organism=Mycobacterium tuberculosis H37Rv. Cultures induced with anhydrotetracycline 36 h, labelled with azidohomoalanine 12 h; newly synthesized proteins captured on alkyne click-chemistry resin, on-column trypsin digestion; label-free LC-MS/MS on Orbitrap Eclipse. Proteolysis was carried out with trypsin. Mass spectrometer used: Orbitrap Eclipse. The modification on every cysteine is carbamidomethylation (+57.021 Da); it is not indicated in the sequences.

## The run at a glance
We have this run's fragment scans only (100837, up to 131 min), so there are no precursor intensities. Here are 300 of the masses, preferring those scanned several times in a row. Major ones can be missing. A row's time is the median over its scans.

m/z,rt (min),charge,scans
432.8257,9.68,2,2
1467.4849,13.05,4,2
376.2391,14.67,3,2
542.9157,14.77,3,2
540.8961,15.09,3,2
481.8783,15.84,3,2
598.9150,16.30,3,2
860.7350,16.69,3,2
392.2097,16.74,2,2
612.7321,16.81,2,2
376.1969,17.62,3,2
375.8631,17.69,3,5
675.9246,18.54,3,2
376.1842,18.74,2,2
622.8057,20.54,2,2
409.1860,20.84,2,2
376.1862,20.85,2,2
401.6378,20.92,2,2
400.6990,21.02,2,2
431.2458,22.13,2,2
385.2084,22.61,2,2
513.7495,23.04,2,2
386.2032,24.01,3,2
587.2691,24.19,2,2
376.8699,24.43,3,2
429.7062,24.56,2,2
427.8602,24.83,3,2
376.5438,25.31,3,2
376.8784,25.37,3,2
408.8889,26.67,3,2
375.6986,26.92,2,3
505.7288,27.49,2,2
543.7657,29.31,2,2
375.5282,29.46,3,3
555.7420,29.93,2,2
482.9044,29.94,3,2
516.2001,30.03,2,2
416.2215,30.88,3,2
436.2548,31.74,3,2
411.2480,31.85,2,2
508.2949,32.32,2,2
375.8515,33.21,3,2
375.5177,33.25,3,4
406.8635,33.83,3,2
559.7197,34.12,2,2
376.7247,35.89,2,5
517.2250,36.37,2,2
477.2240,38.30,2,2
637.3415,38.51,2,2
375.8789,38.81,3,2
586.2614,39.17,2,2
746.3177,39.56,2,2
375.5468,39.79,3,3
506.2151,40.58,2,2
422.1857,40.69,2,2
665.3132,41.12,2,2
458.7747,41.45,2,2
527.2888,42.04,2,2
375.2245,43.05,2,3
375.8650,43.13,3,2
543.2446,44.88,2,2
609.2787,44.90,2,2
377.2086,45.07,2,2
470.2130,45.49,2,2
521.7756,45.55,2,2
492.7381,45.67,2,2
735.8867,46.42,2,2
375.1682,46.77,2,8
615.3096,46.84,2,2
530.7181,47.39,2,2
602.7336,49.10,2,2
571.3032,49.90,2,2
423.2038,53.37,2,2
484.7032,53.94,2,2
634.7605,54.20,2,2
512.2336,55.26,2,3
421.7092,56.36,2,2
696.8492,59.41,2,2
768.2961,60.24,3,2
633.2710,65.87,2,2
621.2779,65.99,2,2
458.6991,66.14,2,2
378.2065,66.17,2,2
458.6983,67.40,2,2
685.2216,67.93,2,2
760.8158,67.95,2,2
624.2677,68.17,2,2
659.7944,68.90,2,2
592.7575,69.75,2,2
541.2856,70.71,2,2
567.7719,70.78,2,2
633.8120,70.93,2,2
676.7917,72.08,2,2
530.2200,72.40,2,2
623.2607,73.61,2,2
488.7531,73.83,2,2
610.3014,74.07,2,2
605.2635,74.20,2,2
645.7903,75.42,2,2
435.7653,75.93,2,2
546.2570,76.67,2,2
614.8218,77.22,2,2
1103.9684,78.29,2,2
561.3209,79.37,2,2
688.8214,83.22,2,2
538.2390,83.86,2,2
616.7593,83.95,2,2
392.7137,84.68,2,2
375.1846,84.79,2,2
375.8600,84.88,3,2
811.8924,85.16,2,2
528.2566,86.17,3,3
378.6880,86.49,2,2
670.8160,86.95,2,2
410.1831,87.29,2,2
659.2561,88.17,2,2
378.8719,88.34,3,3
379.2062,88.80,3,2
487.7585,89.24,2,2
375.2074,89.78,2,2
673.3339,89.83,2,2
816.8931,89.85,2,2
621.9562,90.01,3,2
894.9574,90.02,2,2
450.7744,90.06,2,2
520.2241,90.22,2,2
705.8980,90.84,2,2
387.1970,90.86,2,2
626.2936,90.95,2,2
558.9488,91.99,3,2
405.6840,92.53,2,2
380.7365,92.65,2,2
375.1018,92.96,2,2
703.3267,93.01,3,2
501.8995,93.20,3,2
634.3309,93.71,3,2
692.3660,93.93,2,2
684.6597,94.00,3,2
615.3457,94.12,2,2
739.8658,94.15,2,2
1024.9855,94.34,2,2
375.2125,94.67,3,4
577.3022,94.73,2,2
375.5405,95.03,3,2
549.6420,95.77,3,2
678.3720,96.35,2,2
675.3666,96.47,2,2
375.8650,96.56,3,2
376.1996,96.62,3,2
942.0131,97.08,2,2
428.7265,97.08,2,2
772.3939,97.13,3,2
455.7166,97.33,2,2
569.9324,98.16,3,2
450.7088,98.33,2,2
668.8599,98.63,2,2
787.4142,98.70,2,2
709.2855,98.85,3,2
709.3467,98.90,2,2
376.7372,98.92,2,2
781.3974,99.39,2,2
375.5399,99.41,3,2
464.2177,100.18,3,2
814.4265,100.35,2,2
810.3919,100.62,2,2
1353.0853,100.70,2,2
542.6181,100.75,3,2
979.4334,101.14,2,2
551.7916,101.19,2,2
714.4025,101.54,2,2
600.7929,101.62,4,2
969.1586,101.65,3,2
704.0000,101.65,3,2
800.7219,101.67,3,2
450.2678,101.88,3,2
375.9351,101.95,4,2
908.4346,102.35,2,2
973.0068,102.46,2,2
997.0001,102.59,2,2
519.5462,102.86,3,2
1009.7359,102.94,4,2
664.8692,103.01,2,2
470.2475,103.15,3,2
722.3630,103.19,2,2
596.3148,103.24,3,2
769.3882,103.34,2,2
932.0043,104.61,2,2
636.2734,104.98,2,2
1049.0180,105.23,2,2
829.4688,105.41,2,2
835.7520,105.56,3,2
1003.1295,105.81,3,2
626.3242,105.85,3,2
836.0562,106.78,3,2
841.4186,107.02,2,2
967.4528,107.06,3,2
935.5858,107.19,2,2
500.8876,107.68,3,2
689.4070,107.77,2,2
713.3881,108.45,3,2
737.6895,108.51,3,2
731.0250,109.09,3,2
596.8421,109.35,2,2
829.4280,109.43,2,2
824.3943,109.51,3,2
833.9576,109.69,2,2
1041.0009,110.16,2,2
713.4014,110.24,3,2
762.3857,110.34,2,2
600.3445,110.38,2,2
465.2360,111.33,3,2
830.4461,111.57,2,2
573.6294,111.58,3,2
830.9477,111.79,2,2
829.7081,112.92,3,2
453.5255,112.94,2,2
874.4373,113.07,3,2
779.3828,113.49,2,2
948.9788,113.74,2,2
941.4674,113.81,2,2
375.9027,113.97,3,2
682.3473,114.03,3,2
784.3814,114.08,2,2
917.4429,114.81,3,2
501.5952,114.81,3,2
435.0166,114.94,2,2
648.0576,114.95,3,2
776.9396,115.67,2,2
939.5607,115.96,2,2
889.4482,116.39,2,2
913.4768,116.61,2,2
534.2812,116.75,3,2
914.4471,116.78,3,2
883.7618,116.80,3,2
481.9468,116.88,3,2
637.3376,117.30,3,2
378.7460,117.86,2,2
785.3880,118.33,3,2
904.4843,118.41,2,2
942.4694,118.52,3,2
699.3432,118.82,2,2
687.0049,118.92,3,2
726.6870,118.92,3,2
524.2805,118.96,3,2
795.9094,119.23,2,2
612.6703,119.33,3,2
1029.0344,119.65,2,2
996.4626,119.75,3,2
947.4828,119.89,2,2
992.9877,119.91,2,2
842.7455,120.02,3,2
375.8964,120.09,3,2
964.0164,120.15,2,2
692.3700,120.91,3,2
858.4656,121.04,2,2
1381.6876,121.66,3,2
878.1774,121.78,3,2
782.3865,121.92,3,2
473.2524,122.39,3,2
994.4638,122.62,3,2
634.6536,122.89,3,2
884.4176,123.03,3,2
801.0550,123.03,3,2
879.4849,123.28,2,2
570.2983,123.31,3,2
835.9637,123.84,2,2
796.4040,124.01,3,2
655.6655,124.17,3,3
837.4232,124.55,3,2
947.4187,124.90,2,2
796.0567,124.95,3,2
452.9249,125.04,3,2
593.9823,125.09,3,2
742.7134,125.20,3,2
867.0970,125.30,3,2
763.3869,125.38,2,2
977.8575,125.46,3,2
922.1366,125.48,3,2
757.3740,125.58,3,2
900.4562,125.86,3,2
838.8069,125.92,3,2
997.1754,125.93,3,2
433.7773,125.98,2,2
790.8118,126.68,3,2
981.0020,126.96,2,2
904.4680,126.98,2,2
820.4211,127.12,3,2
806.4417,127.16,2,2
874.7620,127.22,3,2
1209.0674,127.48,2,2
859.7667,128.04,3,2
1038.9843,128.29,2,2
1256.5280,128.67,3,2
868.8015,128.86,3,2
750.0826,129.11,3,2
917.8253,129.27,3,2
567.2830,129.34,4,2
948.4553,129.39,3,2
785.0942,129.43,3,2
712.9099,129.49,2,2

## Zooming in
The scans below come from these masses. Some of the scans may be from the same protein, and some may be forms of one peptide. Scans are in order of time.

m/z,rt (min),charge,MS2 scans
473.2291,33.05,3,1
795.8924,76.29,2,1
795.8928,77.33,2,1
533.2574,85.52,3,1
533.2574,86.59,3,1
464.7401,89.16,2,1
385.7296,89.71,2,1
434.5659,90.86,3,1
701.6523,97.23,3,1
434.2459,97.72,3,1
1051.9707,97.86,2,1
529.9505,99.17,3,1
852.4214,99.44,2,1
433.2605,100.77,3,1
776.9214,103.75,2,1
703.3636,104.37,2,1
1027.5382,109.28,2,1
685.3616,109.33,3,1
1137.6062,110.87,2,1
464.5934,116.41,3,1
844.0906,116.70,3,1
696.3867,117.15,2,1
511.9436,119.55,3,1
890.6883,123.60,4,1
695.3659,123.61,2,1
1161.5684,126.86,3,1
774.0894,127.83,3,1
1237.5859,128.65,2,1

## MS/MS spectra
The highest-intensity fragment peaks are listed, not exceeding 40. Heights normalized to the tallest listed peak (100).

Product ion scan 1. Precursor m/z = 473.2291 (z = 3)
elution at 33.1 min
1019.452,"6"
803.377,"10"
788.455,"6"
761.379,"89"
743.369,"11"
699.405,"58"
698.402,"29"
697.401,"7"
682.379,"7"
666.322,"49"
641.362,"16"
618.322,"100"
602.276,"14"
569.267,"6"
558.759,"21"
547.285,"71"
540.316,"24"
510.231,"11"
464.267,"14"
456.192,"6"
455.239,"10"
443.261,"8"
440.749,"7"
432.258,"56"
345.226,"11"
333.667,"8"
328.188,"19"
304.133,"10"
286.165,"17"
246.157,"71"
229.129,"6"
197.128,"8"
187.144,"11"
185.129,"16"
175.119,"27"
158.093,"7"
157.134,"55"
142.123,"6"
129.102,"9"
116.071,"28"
Sequence: LTSPSEHPYGSSR
Confidence: firm
From: dCTP deaminase, dUMP-forming (dcd, P9WP17)
Fragment assignments: 158.093: y1-17 | 175.119: y1 | 187.144: a2 | 197.128: b2-18 | 333.667: y6(2+) | 510.231: y9(2+) | 558.759: y10(2+) | 569.267: y5 | 602.276: y11(2+) | 666.322: y6 | 803.377: y7 | 1019.452: y9
Probably co-isolated: M[Oxidation]GVTPPQAK/2 at m/z 472.75, with 304.133: b3 | 443.261: y4 | 540.316: y5 | 641.362: y6

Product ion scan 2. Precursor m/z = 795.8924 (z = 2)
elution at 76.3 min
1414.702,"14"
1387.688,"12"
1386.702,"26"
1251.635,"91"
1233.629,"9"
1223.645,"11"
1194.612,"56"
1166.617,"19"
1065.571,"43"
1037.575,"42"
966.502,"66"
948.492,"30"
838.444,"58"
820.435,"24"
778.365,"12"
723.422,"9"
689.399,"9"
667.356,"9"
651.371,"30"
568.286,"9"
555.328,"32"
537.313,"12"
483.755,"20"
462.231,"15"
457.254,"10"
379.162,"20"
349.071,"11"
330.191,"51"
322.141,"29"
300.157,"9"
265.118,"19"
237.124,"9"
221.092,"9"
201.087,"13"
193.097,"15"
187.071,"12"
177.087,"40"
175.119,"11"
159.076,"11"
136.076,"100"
Sequence: EAVVRPADQVEGYTG
Confidence: firm
From: Uncharacterized protein Rv0898c (Rv0898c, P9WKP5)
Fragment assignments: 136.076: imm Y | 159.076: y2-18 | 177.087: y2 | 187.071: internal AD | 193.097: internal GY-28 | 201.087: b2 | 221.092: internal GY | 237.124: internal YT-28 | 265.118: internal YT | 300.157: b3 | 322.141: y3-18 | 379.162: y4-18 | 483.755: b9(2+) | 537.313: b5-18 | 555.328: b5 | 723.422: b7 | 820.435: b8-18 | 838.444: b8 | 948.492: b9-18 | 966.502: b9 | 1037.575: a10 | 1065.571: b10 | 1166.617: a11 | 1194.612: b11 | 1223.645: a12 | 1233.629: b12-18 | 1251.635: b12 | 1386.702: a13 | 1414.702: b13

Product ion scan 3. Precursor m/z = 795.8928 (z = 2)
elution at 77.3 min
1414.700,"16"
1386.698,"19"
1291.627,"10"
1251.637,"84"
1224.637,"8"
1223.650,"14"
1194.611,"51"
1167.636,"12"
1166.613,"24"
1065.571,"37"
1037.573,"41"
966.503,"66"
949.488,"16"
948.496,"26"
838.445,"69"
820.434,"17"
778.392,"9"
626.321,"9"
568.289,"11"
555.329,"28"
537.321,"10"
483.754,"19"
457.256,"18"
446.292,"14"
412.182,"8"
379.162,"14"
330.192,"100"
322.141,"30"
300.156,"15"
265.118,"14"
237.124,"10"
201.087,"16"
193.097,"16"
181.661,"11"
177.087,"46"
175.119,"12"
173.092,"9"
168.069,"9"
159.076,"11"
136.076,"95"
Same precursor as scan 2. Shared peaks include scan 2's b8, b9, b9(2+), b10, b11, b12, b13 and y2.
Sequence: EAVVRPADQVEGYTG
Confidence: firm
From: Uncharacterized protein Rv0898c (Rv0898c, P9WKP5)
Fragment assignments: 136.076: imm Y | 159.076: y2-18 | 173.092: a2 | 177.087: y2 | 201.087: b2 | 237.124: internal YT-28 | 265.118: internal YT | 300.156: b3 | 322.141: y3-18 | 379.162: y4-18 | 412.182: internal PADQ | 483.754: b9(2+) | 537.321: b5-18 | 555.329: b5 | 626.321: b12(2+) | 820.434: b8-18 | 838.445: b8 | 948.496: b9-18 | 966.503: b9 | 1037.573: a10 | 1065.571: b10 | 1166.613: a11 | 1194.611: b11 | 1251.637: b12 | 1291.627: y12 | 1386.698: a13 | 1414.700: b13

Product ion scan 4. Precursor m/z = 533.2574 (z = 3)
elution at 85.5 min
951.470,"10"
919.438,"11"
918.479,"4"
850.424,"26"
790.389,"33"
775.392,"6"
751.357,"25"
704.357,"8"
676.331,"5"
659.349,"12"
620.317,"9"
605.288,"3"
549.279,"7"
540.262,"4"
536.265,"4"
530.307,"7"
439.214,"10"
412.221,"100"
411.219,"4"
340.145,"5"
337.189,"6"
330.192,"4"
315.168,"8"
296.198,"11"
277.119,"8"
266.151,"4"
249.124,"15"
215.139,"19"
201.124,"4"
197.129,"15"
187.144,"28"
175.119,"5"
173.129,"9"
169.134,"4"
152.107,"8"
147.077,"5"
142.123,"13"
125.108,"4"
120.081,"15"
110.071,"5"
Sequence: HGGISESEEQQQLR
Confidence: tentative
From: Uncharacterized protein Rv0898c (Rv0898c, P9WKP5), if the peptide is right
Fragment assignments: 110.071: imm H | 175.119: y1
Probably co-isolated: LTVMAHPPAAG/2 at m/z 532.78, with 147.077: y2 | 215.139: b2 | 315.168: y4 | 412.221: y5 | 549.279: y6 | 620.317: y7 | 751.357: y8 | 850.424: y9 | 951.470: y10

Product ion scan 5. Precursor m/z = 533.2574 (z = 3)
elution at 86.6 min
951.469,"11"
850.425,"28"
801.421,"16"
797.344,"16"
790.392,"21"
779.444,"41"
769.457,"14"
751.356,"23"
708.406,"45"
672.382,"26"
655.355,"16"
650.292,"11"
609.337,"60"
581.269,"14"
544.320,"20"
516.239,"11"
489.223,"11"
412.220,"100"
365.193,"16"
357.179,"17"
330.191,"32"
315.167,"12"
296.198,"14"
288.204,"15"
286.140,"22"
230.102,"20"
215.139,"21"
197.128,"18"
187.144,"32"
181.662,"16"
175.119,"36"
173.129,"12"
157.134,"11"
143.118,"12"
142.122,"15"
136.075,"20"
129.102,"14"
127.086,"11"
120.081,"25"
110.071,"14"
Sequence: HGGISESEEQQQLR
Confidence: firm
From: Uncharacterized protein Rv0898c (Rv0898c, P9WKP5)
Fragment assignments: 110.071: imm H | 175.119: y1 | 288.204: y2 | 365.193: b4 | 544.320: y4 | 581.269: b6 | 650.292: b7-18 | 655.355: y5-17 | 672.382: y5 | 797.344: b8 | 801.421: y6
Probably co-isolated: LTVMAHPPAAG/2 at m/z 532.78, with 215.139: b2 | 315.167: y4 | 412.220: y5 | 751.356: y8 | 850.425: y9 | 951.469: y10

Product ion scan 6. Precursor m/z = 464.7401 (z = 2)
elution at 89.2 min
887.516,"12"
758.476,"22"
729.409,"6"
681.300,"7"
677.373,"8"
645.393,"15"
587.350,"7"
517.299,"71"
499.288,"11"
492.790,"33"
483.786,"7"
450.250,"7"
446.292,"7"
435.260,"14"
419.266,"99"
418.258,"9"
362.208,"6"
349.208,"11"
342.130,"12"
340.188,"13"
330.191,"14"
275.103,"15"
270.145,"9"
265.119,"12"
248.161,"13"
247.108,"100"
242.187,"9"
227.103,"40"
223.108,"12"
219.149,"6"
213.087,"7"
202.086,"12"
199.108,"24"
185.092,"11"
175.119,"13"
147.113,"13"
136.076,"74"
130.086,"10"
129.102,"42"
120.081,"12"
Sequence: SYQNFIR at M+1
Confidence: speculative
From: dCTP deaminase, dUMP-forming (dcd, P9WP17), if the peptide is right
Fragment assignments: 120.081: imm F | 136.076: imm Y | 175.119: y1 | 223.108: a2 | 677.373: y5

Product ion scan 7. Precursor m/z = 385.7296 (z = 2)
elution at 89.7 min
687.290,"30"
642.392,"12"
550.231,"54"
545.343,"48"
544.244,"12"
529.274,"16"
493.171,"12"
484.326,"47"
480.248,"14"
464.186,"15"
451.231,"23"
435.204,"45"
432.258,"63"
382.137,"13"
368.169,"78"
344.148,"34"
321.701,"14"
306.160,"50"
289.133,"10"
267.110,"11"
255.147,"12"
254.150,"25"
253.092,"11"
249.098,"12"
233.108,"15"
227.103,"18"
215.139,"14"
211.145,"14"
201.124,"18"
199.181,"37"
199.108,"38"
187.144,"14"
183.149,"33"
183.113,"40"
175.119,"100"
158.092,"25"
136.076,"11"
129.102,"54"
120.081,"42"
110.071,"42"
Sequence: AGPLSGLR
Confidence: firm
From: Alpha-methylacyl-CoA racemase (mcr, O06543)
Fragment assignments: 158.092: y1-17 | 175.119: y1 | 321.701: y6(2+) | 432.258: y4 | 545.343: y5 | 642.392: y6

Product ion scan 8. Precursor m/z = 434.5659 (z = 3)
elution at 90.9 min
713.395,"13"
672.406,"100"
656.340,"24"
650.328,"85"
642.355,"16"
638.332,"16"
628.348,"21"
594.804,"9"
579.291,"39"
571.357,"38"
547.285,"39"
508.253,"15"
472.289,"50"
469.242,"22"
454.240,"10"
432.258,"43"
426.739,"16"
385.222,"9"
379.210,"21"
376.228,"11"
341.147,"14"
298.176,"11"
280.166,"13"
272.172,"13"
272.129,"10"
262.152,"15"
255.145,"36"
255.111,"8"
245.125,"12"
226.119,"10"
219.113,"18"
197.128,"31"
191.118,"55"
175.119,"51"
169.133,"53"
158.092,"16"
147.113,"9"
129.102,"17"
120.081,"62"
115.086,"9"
Sequence: IDRPSSVDGISR
Confidence: firm
From: Alpha-methylacyl-CoA racemase (mcr, O06543)
Fragment assignments: 158.092: y1-17 | 175.119: y1 | 245.125: y2-17 | 262.152: y2 | 385.222: b3 | 432.258: y4 | 547.285: y5 | 594.804: y11(2+) | 628.348: y6-18 | 638.332: b6-18 | 656.340: b6
Probably co-isolated: AFAAEFGR/2 at m/z 434.72, with 219.113: b2 | 379.210: y3 | 508.253: y4 | 579.291: y5 | 650.328: y6

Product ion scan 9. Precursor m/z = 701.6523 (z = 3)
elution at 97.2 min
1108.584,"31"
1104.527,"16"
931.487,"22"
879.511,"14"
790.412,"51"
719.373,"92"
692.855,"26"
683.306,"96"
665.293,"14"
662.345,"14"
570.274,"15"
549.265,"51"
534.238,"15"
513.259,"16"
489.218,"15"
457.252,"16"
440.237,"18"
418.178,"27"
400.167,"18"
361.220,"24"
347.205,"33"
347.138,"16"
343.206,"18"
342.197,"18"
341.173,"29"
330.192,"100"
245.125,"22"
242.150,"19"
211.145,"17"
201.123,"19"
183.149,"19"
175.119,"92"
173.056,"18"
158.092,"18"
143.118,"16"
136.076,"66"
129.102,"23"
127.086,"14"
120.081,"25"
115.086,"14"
Sequence: DGAPLMYDETGYAGLSDTAR
Confidence: good
From: Glutamine synthetase (glnA1, P9WN39)
Fragment assignments: 136.076: imm Y | 158.092: y1-17 | 173.056: b2 | 175.119: y1 | 242.150: internal AGL | 347.205: y3 | 549.265: y5 | 662.345: y6 | 719.373: y7 | 790.412: y8

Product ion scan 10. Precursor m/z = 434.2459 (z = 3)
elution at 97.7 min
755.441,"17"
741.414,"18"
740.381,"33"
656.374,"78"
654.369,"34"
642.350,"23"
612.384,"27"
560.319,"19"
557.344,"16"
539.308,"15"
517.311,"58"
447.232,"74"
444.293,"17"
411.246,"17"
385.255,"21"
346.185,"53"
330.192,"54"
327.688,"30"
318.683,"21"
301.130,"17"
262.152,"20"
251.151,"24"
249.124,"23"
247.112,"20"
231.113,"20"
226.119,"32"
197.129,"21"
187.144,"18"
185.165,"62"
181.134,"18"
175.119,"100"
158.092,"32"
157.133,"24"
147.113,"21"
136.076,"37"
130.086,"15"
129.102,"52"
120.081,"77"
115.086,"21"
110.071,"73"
Sequence: LDDKVAVITGGGR
Confidence: good
From: Uncharacterized oxidoreductase Rv0927c (Rv0927c, P9WGQ5)
Fragment assignments: 158.092: y1-17 | 175.119: y1 | 330.192: y7(2+) | 346.185: y4 | 447.232: y5 | 560.319: y6 | 642.350: b6 | 741.414: b7

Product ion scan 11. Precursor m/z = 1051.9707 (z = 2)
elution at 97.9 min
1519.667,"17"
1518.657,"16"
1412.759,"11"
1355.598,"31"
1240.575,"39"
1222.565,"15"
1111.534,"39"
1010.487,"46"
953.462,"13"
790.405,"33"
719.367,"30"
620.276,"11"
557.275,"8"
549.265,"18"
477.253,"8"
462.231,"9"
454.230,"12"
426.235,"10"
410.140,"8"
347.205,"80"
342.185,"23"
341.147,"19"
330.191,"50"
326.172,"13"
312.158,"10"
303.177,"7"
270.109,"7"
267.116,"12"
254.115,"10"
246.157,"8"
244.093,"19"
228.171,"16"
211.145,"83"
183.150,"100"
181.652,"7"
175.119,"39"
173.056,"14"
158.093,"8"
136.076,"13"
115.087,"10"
The same neutral mass as scan 9, at another charge. The peaks in common include scan 9's b2, y1, y3, y5, y7 and y8.
Sequence: DGAPLMYDETGYAGLSDTAR
Confidence: firm
From: Glutamine synthetase (glnA1, P9WN39)
Fragment assignments: 136.076: imm Y | 158.093: y1-17 | 173.056: b2 | 175.119: y1 | 183.150: internal PL-28 | 211.145: internal PL | 244.093: b3 | 246.157: y2 | 341.147: b4 | 342.185: internal PLM | 347.205: y3 | 410.140: internal MYD | 426.235: a5 | 454.230: b5 | 462.231: y4 | 549.265: y5 | 620.276: internal PLMYD | 719.367: y7 | 790.405: y8 | 953.462: y9 | 1010.487: y10 | 1111.534: y11 | 1222.565: y12-18 | 1240.575: y12 | 1355.598: y13 | 1518.657: y14 | 1519.667: y14 13C

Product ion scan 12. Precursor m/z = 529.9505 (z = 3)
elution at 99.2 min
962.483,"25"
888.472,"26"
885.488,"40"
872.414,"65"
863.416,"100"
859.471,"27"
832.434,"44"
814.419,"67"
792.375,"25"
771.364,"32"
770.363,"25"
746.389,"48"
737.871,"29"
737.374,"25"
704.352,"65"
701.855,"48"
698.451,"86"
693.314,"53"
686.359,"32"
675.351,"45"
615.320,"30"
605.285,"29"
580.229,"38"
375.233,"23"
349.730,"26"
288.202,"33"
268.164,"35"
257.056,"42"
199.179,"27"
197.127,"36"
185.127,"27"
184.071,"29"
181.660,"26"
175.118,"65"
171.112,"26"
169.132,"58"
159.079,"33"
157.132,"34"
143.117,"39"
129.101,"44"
Sequence: LAATGCEIETRPLR at M+1
Confidence: fair
From: D-amino-acid oxidase (dao, P9WP27), if the peptide is right
Fragment assignments: 157.132: a2 | 175.118: y1 | 185.127: b2 | 288.202: y2 | 701.855: y12(2+) | 737.374: y13(2+) | 737.871: y13(2+) 13C

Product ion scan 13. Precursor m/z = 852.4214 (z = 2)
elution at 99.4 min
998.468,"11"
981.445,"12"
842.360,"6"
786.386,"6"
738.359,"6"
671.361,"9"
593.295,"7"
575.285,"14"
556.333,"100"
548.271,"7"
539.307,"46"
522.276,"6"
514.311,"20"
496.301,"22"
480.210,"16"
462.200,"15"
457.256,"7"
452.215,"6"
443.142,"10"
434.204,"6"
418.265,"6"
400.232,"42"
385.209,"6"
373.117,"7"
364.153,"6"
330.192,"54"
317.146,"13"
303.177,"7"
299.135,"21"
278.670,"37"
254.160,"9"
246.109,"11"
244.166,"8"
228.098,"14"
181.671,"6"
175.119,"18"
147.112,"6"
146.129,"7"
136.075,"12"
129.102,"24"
Sequence: SGTAYLLPDDDPRQR
Confidence: firm
From: Conserved protein (Rv1871c, P95144)
Fragment assignments: 136.075: imm Y | 175.119: y1 | 228.098: b3-18 | 246.109: b3 | 254.160: internal PR | 299.135: b4-18 | 303.177: y2 | 317.146: b4 | 443.142: internal PDDD | 452.215: a5 | 462.200: b5-18 | 480.210: b5 | 539.307: y4-17 | 556.333: y4 | 575.285: b6-18 | 593.295: b6 | 671.361: y5 | 786.386: y6 | 981.445: y8-17 | 998.468: y8

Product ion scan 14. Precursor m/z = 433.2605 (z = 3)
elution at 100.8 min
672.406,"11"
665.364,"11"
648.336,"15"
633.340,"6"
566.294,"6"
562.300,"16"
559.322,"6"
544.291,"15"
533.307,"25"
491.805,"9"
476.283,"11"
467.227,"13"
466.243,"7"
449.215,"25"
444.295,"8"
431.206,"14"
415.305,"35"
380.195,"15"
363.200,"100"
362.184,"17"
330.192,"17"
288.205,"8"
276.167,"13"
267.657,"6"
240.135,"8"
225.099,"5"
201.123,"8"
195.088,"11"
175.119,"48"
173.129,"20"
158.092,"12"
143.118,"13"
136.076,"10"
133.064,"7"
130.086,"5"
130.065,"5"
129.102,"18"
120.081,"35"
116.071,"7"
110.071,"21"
Sequence: none found
Some peaks fit a peptide that may have been co-isolated: ELHSIADGLSTR/3 at m/z 433.56, with 175.119: y1 | 276.167: y2 | 363.200: y3 | 380.195: b3 | 467.227: b4 | 476.283: y4 | 533.307: y5 | 648.336: y6

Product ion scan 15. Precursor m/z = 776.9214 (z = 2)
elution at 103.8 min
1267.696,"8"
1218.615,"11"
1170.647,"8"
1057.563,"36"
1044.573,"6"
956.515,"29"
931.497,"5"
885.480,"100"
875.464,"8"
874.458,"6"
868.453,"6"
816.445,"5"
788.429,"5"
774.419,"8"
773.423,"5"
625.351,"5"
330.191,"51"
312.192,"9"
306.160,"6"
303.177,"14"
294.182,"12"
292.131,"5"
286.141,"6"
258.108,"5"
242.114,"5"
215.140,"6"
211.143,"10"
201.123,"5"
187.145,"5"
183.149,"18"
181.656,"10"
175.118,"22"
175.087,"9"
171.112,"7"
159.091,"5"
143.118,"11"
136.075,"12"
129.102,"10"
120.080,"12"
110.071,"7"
Sequence: GLDPLTAPGSIVEGAR
Confidence: firm
From: Diacyltrehalose acyltransferase Chp2 (chp2, O50440)
Fragment assignments: 143.118: a2 | 171.112: b2 | 175.118: y1 | 183.149: internal PL-28 | 187.145: internal LT-28 | 201.123: internal SI | 211.143: internal PL | 215.140: internal LT | 242.114: internal PGS | 258.108: internal EGA | 286.141: b3 | 294.182: internal PLT-18 | 303.177: y3 | 312.192: internal PLT | 625.351: y13-18(2+) | 788.429: y8 | 868.453: y9-17 | 885.480: y9 | 956.515: y10 | 1057.563: y11 | 1170.647: y12 | 1267.696: y13

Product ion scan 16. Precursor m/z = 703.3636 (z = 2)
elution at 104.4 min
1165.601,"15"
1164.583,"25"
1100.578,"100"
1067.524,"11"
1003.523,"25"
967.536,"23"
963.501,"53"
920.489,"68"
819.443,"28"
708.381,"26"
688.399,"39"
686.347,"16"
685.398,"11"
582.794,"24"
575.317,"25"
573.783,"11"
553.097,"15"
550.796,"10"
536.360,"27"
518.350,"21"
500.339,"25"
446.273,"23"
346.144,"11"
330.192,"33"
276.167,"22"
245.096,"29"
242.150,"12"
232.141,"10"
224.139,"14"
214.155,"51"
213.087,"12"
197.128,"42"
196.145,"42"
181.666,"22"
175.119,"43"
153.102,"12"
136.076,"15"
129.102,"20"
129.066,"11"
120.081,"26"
Sequence: QLPM[Oxidation]TMLETIGR
Confidence: firm
From: Conserved protein (Rv1871c, P95144)
Fragment assignments: 175.119: y1 | 214.155: a2 | 224.139: b2-18 | 232.141: y2 | 242.150: b2 | 346.144: internal PM[Oxidation]T | 446.273: y4 | 550.796: y10-64(2+) | 573.783: y10-18(2+) | 575.317: y5 | 582.794: y10(2+) | 688.399: y6 | 819.443: y7 | 920.489: y8 | 1003.523: y9-64 | 1067.524: y9 | 1100.578: y10-64 | 1164.583: y10

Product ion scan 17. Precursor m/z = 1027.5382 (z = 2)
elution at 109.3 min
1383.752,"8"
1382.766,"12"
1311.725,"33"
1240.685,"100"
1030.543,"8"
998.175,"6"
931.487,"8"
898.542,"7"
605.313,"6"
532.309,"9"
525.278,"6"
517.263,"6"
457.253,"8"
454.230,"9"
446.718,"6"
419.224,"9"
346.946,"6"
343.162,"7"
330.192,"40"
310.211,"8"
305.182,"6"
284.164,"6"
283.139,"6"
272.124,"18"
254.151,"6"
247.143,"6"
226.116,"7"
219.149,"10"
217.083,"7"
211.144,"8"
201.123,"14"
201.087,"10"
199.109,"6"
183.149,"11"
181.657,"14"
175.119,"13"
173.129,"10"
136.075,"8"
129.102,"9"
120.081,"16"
Sequence: SLAEAAEAAPIVINCAGLGAR
Confidence: good
From: D-amino-acid oxidase (dao, P9WP27)
Fragment assignments: 173.129: a2 | 175.119: y1 | 183.149: internal PI-28 | 201.087: internal AE | 201.123: b2 | 211.144: internal PI | 254.151: b3-18 | 272.124: internal AEA | 310.211: internal PIV | 343.162: internal AEAA | 454.230: b5-18 | 931.487: y9 | 1030.543: y10 | 1240.685: y12 | 1311.725: y13 | 1382.766: y14
Probably co-isolated: VFTDSDGNFGNPLGVINASK/2 at m/z 1026.51, with 247.143: b2 | 305.182: y3 | 419.224: y4 | 532.309: y5 | 898.542: y9

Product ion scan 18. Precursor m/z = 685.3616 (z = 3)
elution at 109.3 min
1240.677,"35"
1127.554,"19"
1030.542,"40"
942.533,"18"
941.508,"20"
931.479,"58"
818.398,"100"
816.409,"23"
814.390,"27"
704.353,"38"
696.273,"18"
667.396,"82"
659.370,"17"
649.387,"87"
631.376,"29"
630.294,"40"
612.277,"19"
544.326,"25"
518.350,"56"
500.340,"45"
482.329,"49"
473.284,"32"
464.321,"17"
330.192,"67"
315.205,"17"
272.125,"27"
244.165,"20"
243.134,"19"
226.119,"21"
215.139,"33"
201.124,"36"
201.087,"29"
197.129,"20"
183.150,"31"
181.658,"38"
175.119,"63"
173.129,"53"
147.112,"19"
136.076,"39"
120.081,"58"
The same neutral mass as scan 17, at another charge and at about the same time. Shared peaks include that scan's b2, y1, y9, y10 and y12.
Sequence: SLAEAAEAAPIVINCAGLGAR
Confidence: good
From: D-amino-acid oxidase (dao, P9WP27)
Fragment assignments: 173.129: a2 | 175.119: y1 | 201.124: b2 | 244.165: a3 | 272.125: internal AEA | 473.284: y5 | 544.326: y6 | 704.353: y7 | 814.390: b9 | 818.398: y8 | 931.479: y9 | 1030.542: y10 | 1240.677: y12

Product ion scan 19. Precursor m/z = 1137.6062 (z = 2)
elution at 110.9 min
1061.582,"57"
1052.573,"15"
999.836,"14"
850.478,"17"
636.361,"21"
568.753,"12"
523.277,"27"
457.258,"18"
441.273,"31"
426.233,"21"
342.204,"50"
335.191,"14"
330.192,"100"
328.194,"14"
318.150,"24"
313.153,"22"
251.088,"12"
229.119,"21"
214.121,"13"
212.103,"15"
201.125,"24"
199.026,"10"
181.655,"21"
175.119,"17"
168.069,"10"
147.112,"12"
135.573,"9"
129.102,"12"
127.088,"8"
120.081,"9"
Sequence: LDIVVNNVGGTMPNTLLSTSTK
Confidence: good
From: Uncharacterized oxidoreductase Rv0927c (Rv0927c, P9WGQ5)
Fragment assignments: 129.102: y1-18 | 147.112: y1 | 201.125: a2 | 212.103: internal PN | 214.121: internal VN | 229.119: b2 | 313.153: internal PNT | 335.191: y3 | 342.204: b3 | 426.233: internal PNTL | 441.273: b4 | 523.277: y5 | 636.361: y6 | 850.478: y8 | 1061.582: y10

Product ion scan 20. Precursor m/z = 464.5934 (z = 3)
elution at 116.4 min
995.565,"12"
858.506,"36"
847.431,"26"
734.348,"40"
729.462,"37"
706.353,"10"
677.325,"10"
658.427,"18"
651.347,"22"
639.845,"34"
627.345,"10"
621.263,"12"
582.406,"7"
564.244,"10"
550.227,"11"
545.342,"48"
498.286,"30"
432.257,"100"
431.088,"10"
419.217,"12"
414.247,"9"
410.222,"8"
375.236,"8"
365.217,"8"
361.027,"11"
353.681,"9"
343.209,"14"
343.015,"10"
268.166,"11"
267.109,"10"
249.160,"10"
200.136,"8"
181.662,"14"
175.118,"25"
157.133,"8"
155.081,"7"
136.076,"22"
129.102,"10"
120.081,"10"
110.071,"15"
Sequence: LGPEHEALIGTVR
Confidence: firm
From: Transcriptional regulatory protein (Rv0818, O53830)
Fragment assignments: 110.071: imm H | 155.081: internal GP | 175.118: y1 | 267.109: internal EH | 268.166: b3 | 375.236: y3 | 414.247: y4-18 | 432.257: y4 | 498.286: y9(2+) | 545.342: y5 | 564.244: internal PEHEA | 639.845: y12(2+) | 658.427: y6 | 677.325: internal PEHEAL | 706.353: a7 | 729.462: y7 | 734.348: b7 | 847.431: b8 | 858.506: y8 | 995.565: y9

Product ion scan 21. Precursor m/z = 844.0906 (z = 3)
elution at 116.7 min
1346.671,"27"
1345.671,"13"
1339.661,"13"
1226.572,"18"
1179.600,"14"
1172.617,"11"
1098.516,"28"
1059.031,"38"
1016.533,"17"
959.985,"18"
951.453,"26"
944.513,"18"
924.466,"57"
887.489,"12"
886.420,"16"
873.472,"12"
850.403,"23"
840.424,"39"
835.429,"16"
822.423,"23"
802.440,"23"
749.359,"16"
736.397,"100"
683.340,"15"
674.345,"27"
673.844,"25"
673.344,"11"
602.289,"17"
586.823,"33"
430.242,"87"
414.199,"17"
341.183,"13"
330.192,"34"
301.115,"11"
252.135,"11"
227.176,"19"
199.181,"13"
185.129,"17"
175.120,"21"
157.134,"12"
Sequence: LANDPTAPAPDKLQFTTFGDPTGR
Confidence: firm
From: Diacyltrehalose acyltransferase Chp2 (chp2, O50440)
Fragment assignments: 157.134: a2 | 175.120: y1 | 185.129: b2 | 301.115: internal AND | 341.183: internal PDK | 414.199: b4 | 430.242: y4 | 602.289: y6 | 683.340: b7 | 749.359: y7 | 840.424: y15(2+) | 850.403: y8 | 924.466: y17(2+) | 951.453: y9 | 959.985: y18(2+) | 1059.031: y20(2+) | 1098.516: y10 | 1226.572: y11 | 1339.661: y12

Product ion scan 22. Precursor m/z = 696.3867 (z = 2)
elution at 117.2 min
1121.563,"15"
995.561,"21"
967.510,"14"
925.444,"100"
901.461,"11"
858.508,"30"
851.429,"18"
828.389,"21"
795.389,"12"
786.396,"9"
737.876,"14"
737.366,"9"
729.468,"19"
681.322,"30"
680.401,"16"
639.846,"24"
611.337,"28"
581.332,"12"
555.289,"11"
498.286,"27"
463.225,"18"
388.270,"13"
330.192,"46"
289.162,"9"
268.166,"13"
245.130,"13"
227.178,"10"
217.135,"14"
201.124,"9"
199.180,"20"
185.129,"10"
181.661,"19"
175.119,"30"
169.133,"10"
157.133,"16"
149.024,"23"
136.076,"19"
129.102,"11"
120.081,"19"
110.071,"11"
The same neutral mass as scan 20, at another charge. The peaks in common include scan 20's b3, y1, y7, y8, y9, y9(2+) and y12(2+).
Sequence: LGPEHEALIGTVR
Confidence: firm
From: Transcriptional regulatory protein (Rv0818, O53830)
Fragment assignments: 110.071: imm H | 175.119: y1 | 268.166: b3 | 498.286: y9(2+) | 611.337: y11(2+) | 639.846: y12(2+) | 729.468: y7 | 858.508: y8 | 995.561: y9
Probably co-isolated: LIADPAVATDPVPFYDEVR/3 at m/z 696.69, with 227.178: b2 | 581.332: b6 | 680.401: b7 | 681.322: y5 | 828.389: y6 | 925.444: y7 | 967.510: b10 | 1121.563: y9

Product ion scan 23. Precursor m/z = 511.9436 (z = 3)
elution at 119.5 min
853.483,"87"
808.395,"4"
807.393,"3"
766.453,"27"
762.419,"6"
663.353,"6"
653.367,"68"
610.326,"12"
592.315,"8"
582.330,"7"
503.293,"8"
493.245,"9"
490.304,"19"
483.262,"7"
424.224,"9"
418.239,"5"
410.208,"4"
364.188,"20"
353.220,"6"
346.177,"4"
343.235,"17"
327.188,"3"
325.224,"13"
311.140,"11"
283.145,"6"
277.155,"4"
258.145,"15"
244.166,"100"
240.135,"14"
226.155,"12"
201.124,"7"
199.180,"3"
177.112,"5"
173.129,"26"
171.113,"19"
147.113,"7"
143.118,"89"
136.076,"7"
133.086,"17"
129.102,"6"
Sequence: QLPMTM[Oxidation]LETIGRK
Confidence: tentative
Lower-ranked matches: QLPM[Oxidation]TMLETIGRK (speculative)
These differ only in where the modification sits.
From: Conserved protein (Rv1871c, P95144), if the peptide is right
Fragment assignments for the leading candidate: 129.102: y1-18 | 147.113: y1
Probably co-isolated: GLSLYFVPK/2 at m/z 512.30, with 171.113: b2 | 244.166: y2 | 258.145: b3 | 343.235: y3 | 490.304: y4 | 653.367: y5 | 766.453: y6 | 853.483: y7

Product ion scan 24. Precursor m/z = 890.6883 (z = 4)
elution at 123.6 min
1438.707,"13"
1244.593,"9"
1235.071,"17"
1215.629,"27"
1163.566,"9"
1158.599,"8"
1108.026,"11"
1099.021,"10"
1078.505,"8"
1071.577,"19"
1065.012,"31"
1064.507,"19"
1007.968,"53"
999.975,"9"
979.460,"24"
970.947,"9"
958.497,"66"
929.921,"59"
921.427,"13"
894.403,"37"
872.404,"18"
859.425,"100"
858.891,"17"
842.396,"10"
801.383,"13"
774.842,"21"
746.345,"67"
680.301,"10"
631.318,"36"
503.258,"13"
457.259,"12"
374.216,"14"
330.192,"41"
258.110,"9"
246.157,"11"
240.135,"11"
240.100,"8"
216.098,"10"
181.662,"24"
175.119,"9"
Sequence: DGTNSLDNAIHHGTDPAAAVGLSQGSLVLDQEQAR at M+2
Confidence: firm
From: Diacyltrehalose acyltransferase Chp2 (chp2, O50440)
Fragment assignments: 175.119: y1 | 216.098: internal TN | 240.100: internal QE-18 | 240.135: internal PAA | 246.157: y2 | 258.110: internal QE | 374.216: y3 | 503.258: y4 | 631.318: y5 | 746.345: y6 | 774.842: b15(2+) | 842.396: y7-17 | 858.891: b17(2+) | 859.425: y7 | 894.403: b18(2+) | 929.921: b19(2+) | 958.497: y8 | 970.947: b20-17(2+) | 979.460: b20(2+) | 1007.968: b21(2+) | 1064.507: b22(2+) | 1065.012: b22(2+) 13C | 1071.577: y9 | 1099.021: b23-18(2+) | 1108.026: b23(2+) | 1215.629: y11 | 1235.071: b26-18(2+)

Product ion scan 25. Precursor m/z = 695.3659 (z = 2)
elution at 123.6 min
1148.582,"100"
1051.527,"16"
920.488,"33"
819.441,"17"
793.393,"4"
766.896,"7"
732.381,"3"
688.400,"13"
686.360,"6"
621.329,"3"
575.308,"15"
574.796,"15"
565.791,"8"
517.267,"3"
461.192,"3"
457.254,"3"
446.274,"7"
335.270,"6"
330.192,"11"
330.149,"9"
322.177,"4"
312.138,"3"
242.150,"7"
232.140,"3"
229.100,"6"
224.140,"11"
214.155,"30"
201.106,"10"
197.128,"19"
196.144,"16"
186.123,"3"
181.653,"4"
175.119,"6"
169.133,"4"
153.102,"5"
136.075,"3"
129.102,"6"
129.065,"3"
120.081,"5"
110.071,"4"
Against scan 16, the neutral mass is about 16.00 Da lighter. Recurring here: scan 16's b2, y1, y2, y4, y6, y7 and y8. Shifted by that mass, divided by the ion's charge: that scan's y9 to 1051.527, y10 to 1148.582, y10(2+) to 574.796.
Sequence: QLPMTMLETIGR
Confidence: firm
From: Conserved protein (Rv1871c, P95144)
Fragment assignments: 175.119: y1 | 201.106: internal PM-28 | 214.155: a2 | 224.140: b2-18 | 229.100: internal PM | 232.140: y2 | 242.150: b2 | 312.138: internal PMT-18 | 322.177: b3-17 | 330.149: internal PMT | 446.274: y4 | 461.192: internal PMTM | 517.267: y9-18(2+) | 565.791: y10-18(2+) | 574.796: y10(2+) | 686.360: prec-18(2+) | 688.400: y6 | 819.441: y7 | 920.488: y8 | 1051.527: y9 | 1148.582: y10

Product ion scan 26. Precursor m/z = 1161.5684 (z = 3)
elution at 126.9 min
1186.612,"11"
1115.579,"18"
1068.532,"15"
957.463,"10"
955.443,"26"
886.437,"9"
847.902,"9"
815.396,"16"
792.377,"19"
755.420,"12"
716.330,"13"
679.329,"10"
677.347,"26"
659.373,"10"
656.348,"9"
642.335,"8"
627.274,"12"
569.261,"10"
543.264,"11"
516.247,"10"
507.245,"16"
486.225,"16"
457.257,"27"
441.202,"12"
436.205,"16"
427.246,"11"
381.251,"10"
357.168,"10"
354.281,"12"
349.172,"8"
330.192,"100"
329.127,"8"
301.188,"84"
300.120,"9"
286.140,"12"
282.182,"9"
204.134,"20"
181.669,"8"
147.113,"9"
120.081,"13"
Sequence: ITCPALVLNAEADTGIFPSDAQQIYDGLASSDK at M+2
Confidence: good
From: Alpha/beta hydrolase (Rv0272c, P95229)
Fragment assignments: 120.081: imm F | 147.113: y1 | 282.182: internal PAL | 286.140: internal DGL | 300.120: internal PSD | 329.127: internal CPA | 349.172: y3 | 381.251: internal PALV | 436.205: y4 | 507.245: y5 | 543.264: b5 | 627.274: internal PSDAQQ | 656.348: b6 | 677.347: y7 | 755.420: b7 | 792.377: y8 | 847.902: y16(2+) | 955.443: y9 | 1068.532: y10

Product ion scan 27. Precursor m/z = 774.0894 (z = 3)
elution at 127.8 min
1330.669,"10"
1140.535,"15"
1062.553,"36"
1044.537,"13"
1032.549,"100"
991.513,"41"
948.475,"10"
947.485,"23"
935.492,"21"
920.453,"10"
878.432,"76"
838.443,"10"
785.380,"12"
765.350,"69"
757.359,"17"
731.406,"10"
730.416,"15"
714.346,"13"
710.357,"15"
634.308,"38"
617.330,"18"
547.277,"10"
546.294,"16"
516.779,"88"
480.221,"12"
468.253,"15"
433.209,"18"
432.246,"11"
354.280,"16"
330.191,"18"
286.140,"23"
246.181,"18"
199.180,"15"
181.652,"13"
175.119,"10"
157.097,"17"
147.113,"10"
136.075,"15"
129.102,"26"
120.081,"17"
Sequence: LLDTAAVYGSALIPPTFSSQLR
Confidence: good
From: Probable conserved transmembrane protein (Rv0180c, O07424)
Fragment assignments: 120.081: imm F | 136.075: imm Y | 175.119: y1 | 199.180: a2 | 433.209: internal PTFS | 468.253: y8(2+) | 516.779: y9(2+) | 838.443: y7 | 935.492: y8 | 991.513: b10 | 1032.549: y9 | 1044.537: b11-18 | 1062.553: b11

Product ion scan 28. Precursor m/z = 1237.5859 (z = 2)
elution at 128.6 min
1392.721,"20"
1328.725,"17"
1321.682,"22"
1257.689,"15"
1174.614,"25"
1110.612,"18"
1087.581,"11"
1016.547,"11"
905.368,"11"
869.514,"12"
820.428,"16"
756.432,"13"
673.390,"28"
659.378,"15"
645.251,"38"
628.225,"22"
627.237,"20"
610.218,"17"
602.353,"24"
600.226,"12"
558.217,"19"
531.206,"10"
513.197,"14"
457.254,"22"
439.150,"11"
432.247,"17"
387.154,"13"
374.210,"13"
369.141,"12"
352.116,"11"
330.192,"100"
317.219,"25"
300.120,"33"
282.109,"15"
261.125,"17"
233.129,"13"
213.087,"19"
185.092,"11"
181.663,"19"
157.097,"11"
Sequence: SPDSSGNPYLAFSAM[Oxidation]LM[Oxidation]AGLDGIK
Confidence: good
From: Glutamine synthetase (glnA1, P9WN39)
Fragment assignments: 157.097: a2 | 185.092: b2 | 213.087: internal PD | 233.129: internal PY-28 | 261.125: internal PY | 282.109: b3-18 | 300.120: b3 | 317.219: y3 | 369.141: b4-18 | 374.210: internal PYL | 387.154: b4 | 432.247: y4 | 513.197: b6-18 | 531.206: b6 | 558.217: internal PDSSGN | 602.353: y6 | 627.237: b7-18 | 628.225: b7-17 | 645.251: b7 | 673.390: y7 | 756.432: y8-64 | 820.428: y8 | 869.514: y9-64 | 905.368: b9 | 1016.547: y10-64 | 1087.581: y11-64 | 1174.614: y12-64 | 1321.682: y13-64 | 1392.721: y14-64

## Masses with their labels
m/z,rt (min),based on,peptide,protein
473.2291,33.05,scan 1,LTSPSEHPYGSSR,dcd
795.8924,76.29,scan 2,EAVVRPADQVEGYTG,Rv0898c
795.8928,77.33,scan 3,EAVVRPADQVEGYTG,Rv0898c
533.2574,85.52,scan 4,HGGISESEEQQQLR (uncertain),"Rv0898c, if the peptide is right"
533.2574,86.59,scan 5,HGGISESEEQQQLR,Rv0898c
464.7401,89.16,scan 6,SYQNFIR at M+1 (only a guess),"dcd, if the peptide is right"
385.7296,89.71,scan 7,AGPLSGLR,mcr
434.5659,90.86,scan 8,IDRPSSVDGISR,mcr
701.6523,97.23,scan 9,DGAPLMYDETGYAGLSDTAR,glnA1
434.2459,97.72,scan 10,LDDKVAVITGGGR,Rv0927c
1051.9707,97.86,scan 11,DGAPLMYDETGYAGLSDTAR,glnA1
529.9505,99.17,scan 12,LAATGCEIETRPLR at M+1 (uncertain),"dao, if the peptide is right"
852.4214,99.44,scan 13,SGTAYLLPDDDPRQR,Conserved protein (P95144)
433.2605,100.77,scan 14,unlabelled,-
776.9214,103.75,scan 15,GLDPLTAPGSIVEGAR,chp2
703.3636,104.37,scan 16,QLPM[Oxidation]TMLETIGR,Conserved protein (P95144)
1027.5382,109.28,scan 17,SLAEAAEAAPIVINCAGLGAR,dao
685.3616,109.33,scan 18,SLAEAAEAAPIVINCAGLGAR,dao
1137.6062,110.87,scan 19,LDIVVNNVGGTMPNTLLSTSTK,Rv0927c
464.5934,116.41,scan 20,LGPEHEALIGTVR,Transcriptional regulatory protein (O53830)
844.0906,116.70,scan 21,LANDPTAPAPDKLQFTTFGDPTGR,chp2
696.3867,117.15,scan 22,LGPEHEALIGTVR,Transcriptional regulatory protein (O53830)
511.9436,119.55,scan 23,QLPMTM[Oxidation]LETIGRK (only a guess),"Conserved protein (P95144), if the peptide is right"
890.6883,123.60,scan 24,DGTNSLDNAIHHGTDPAAAVGLSQGSLVLDQEQAR at M+2,chp2
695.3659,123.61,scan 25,QLPMTMLETIGR,Conserved protein (P95144)
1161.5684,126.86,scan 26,ITCPALVLNAEADTGIFPSDAQQIYDGLASSDK at M+2,Alpha/beta hydrolase (P95229)
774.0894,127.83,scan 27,LLDTAAVYGSALIPPTFSSQLR,Probable conserved transmembrane protein (O07424)
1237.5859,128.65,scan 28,SPDSSGNPYLAFSAM[Oxidation]LM[Oxidation]AGLDGIK,glnA1

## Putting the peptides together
- Scans 2, 3 and 5: 2 peptides of Uncharacterized protein Rv0898c (Rv0898c, P9WKP5). These scans cover residues 32-45 and 73-87 of its 87 residues. Scan 4 may belong here too.
- Scans 7 and 8: 2 peptides of Alpha-methylacyl-CoA racemase (mcr, O06543). These scans cover residues 2-9 and 36-47 of its 360 residues.
- Scans 9, 11 and 28: 2 peptides of Glutamine synthetase (glnA1, P9WN39). These scans cover residues 284-303 and 369-392 of its 478 residues.
- Scans 10 and 19: 2 peptides of Uncharacterized oxidoreductase Rv0927c (Rv0927c, P9WGQ5). These scans cover residues 8-20 and 88-109 of its 263 residues.
- Scans 13, 16 and 25: 2 peptides of Conserved protein (Rv1871c, P95144). These scans cover residues 26-37 and 88-102 of its 129 residues. Scan 23 may belong here too.
- Scans 15, 21 and 24: 3 peptides of Diacyltrehalose acyltransferase Chp2 (chp2, O50440). These scans cover residues 119-177 and 334-349 of its 359 residues.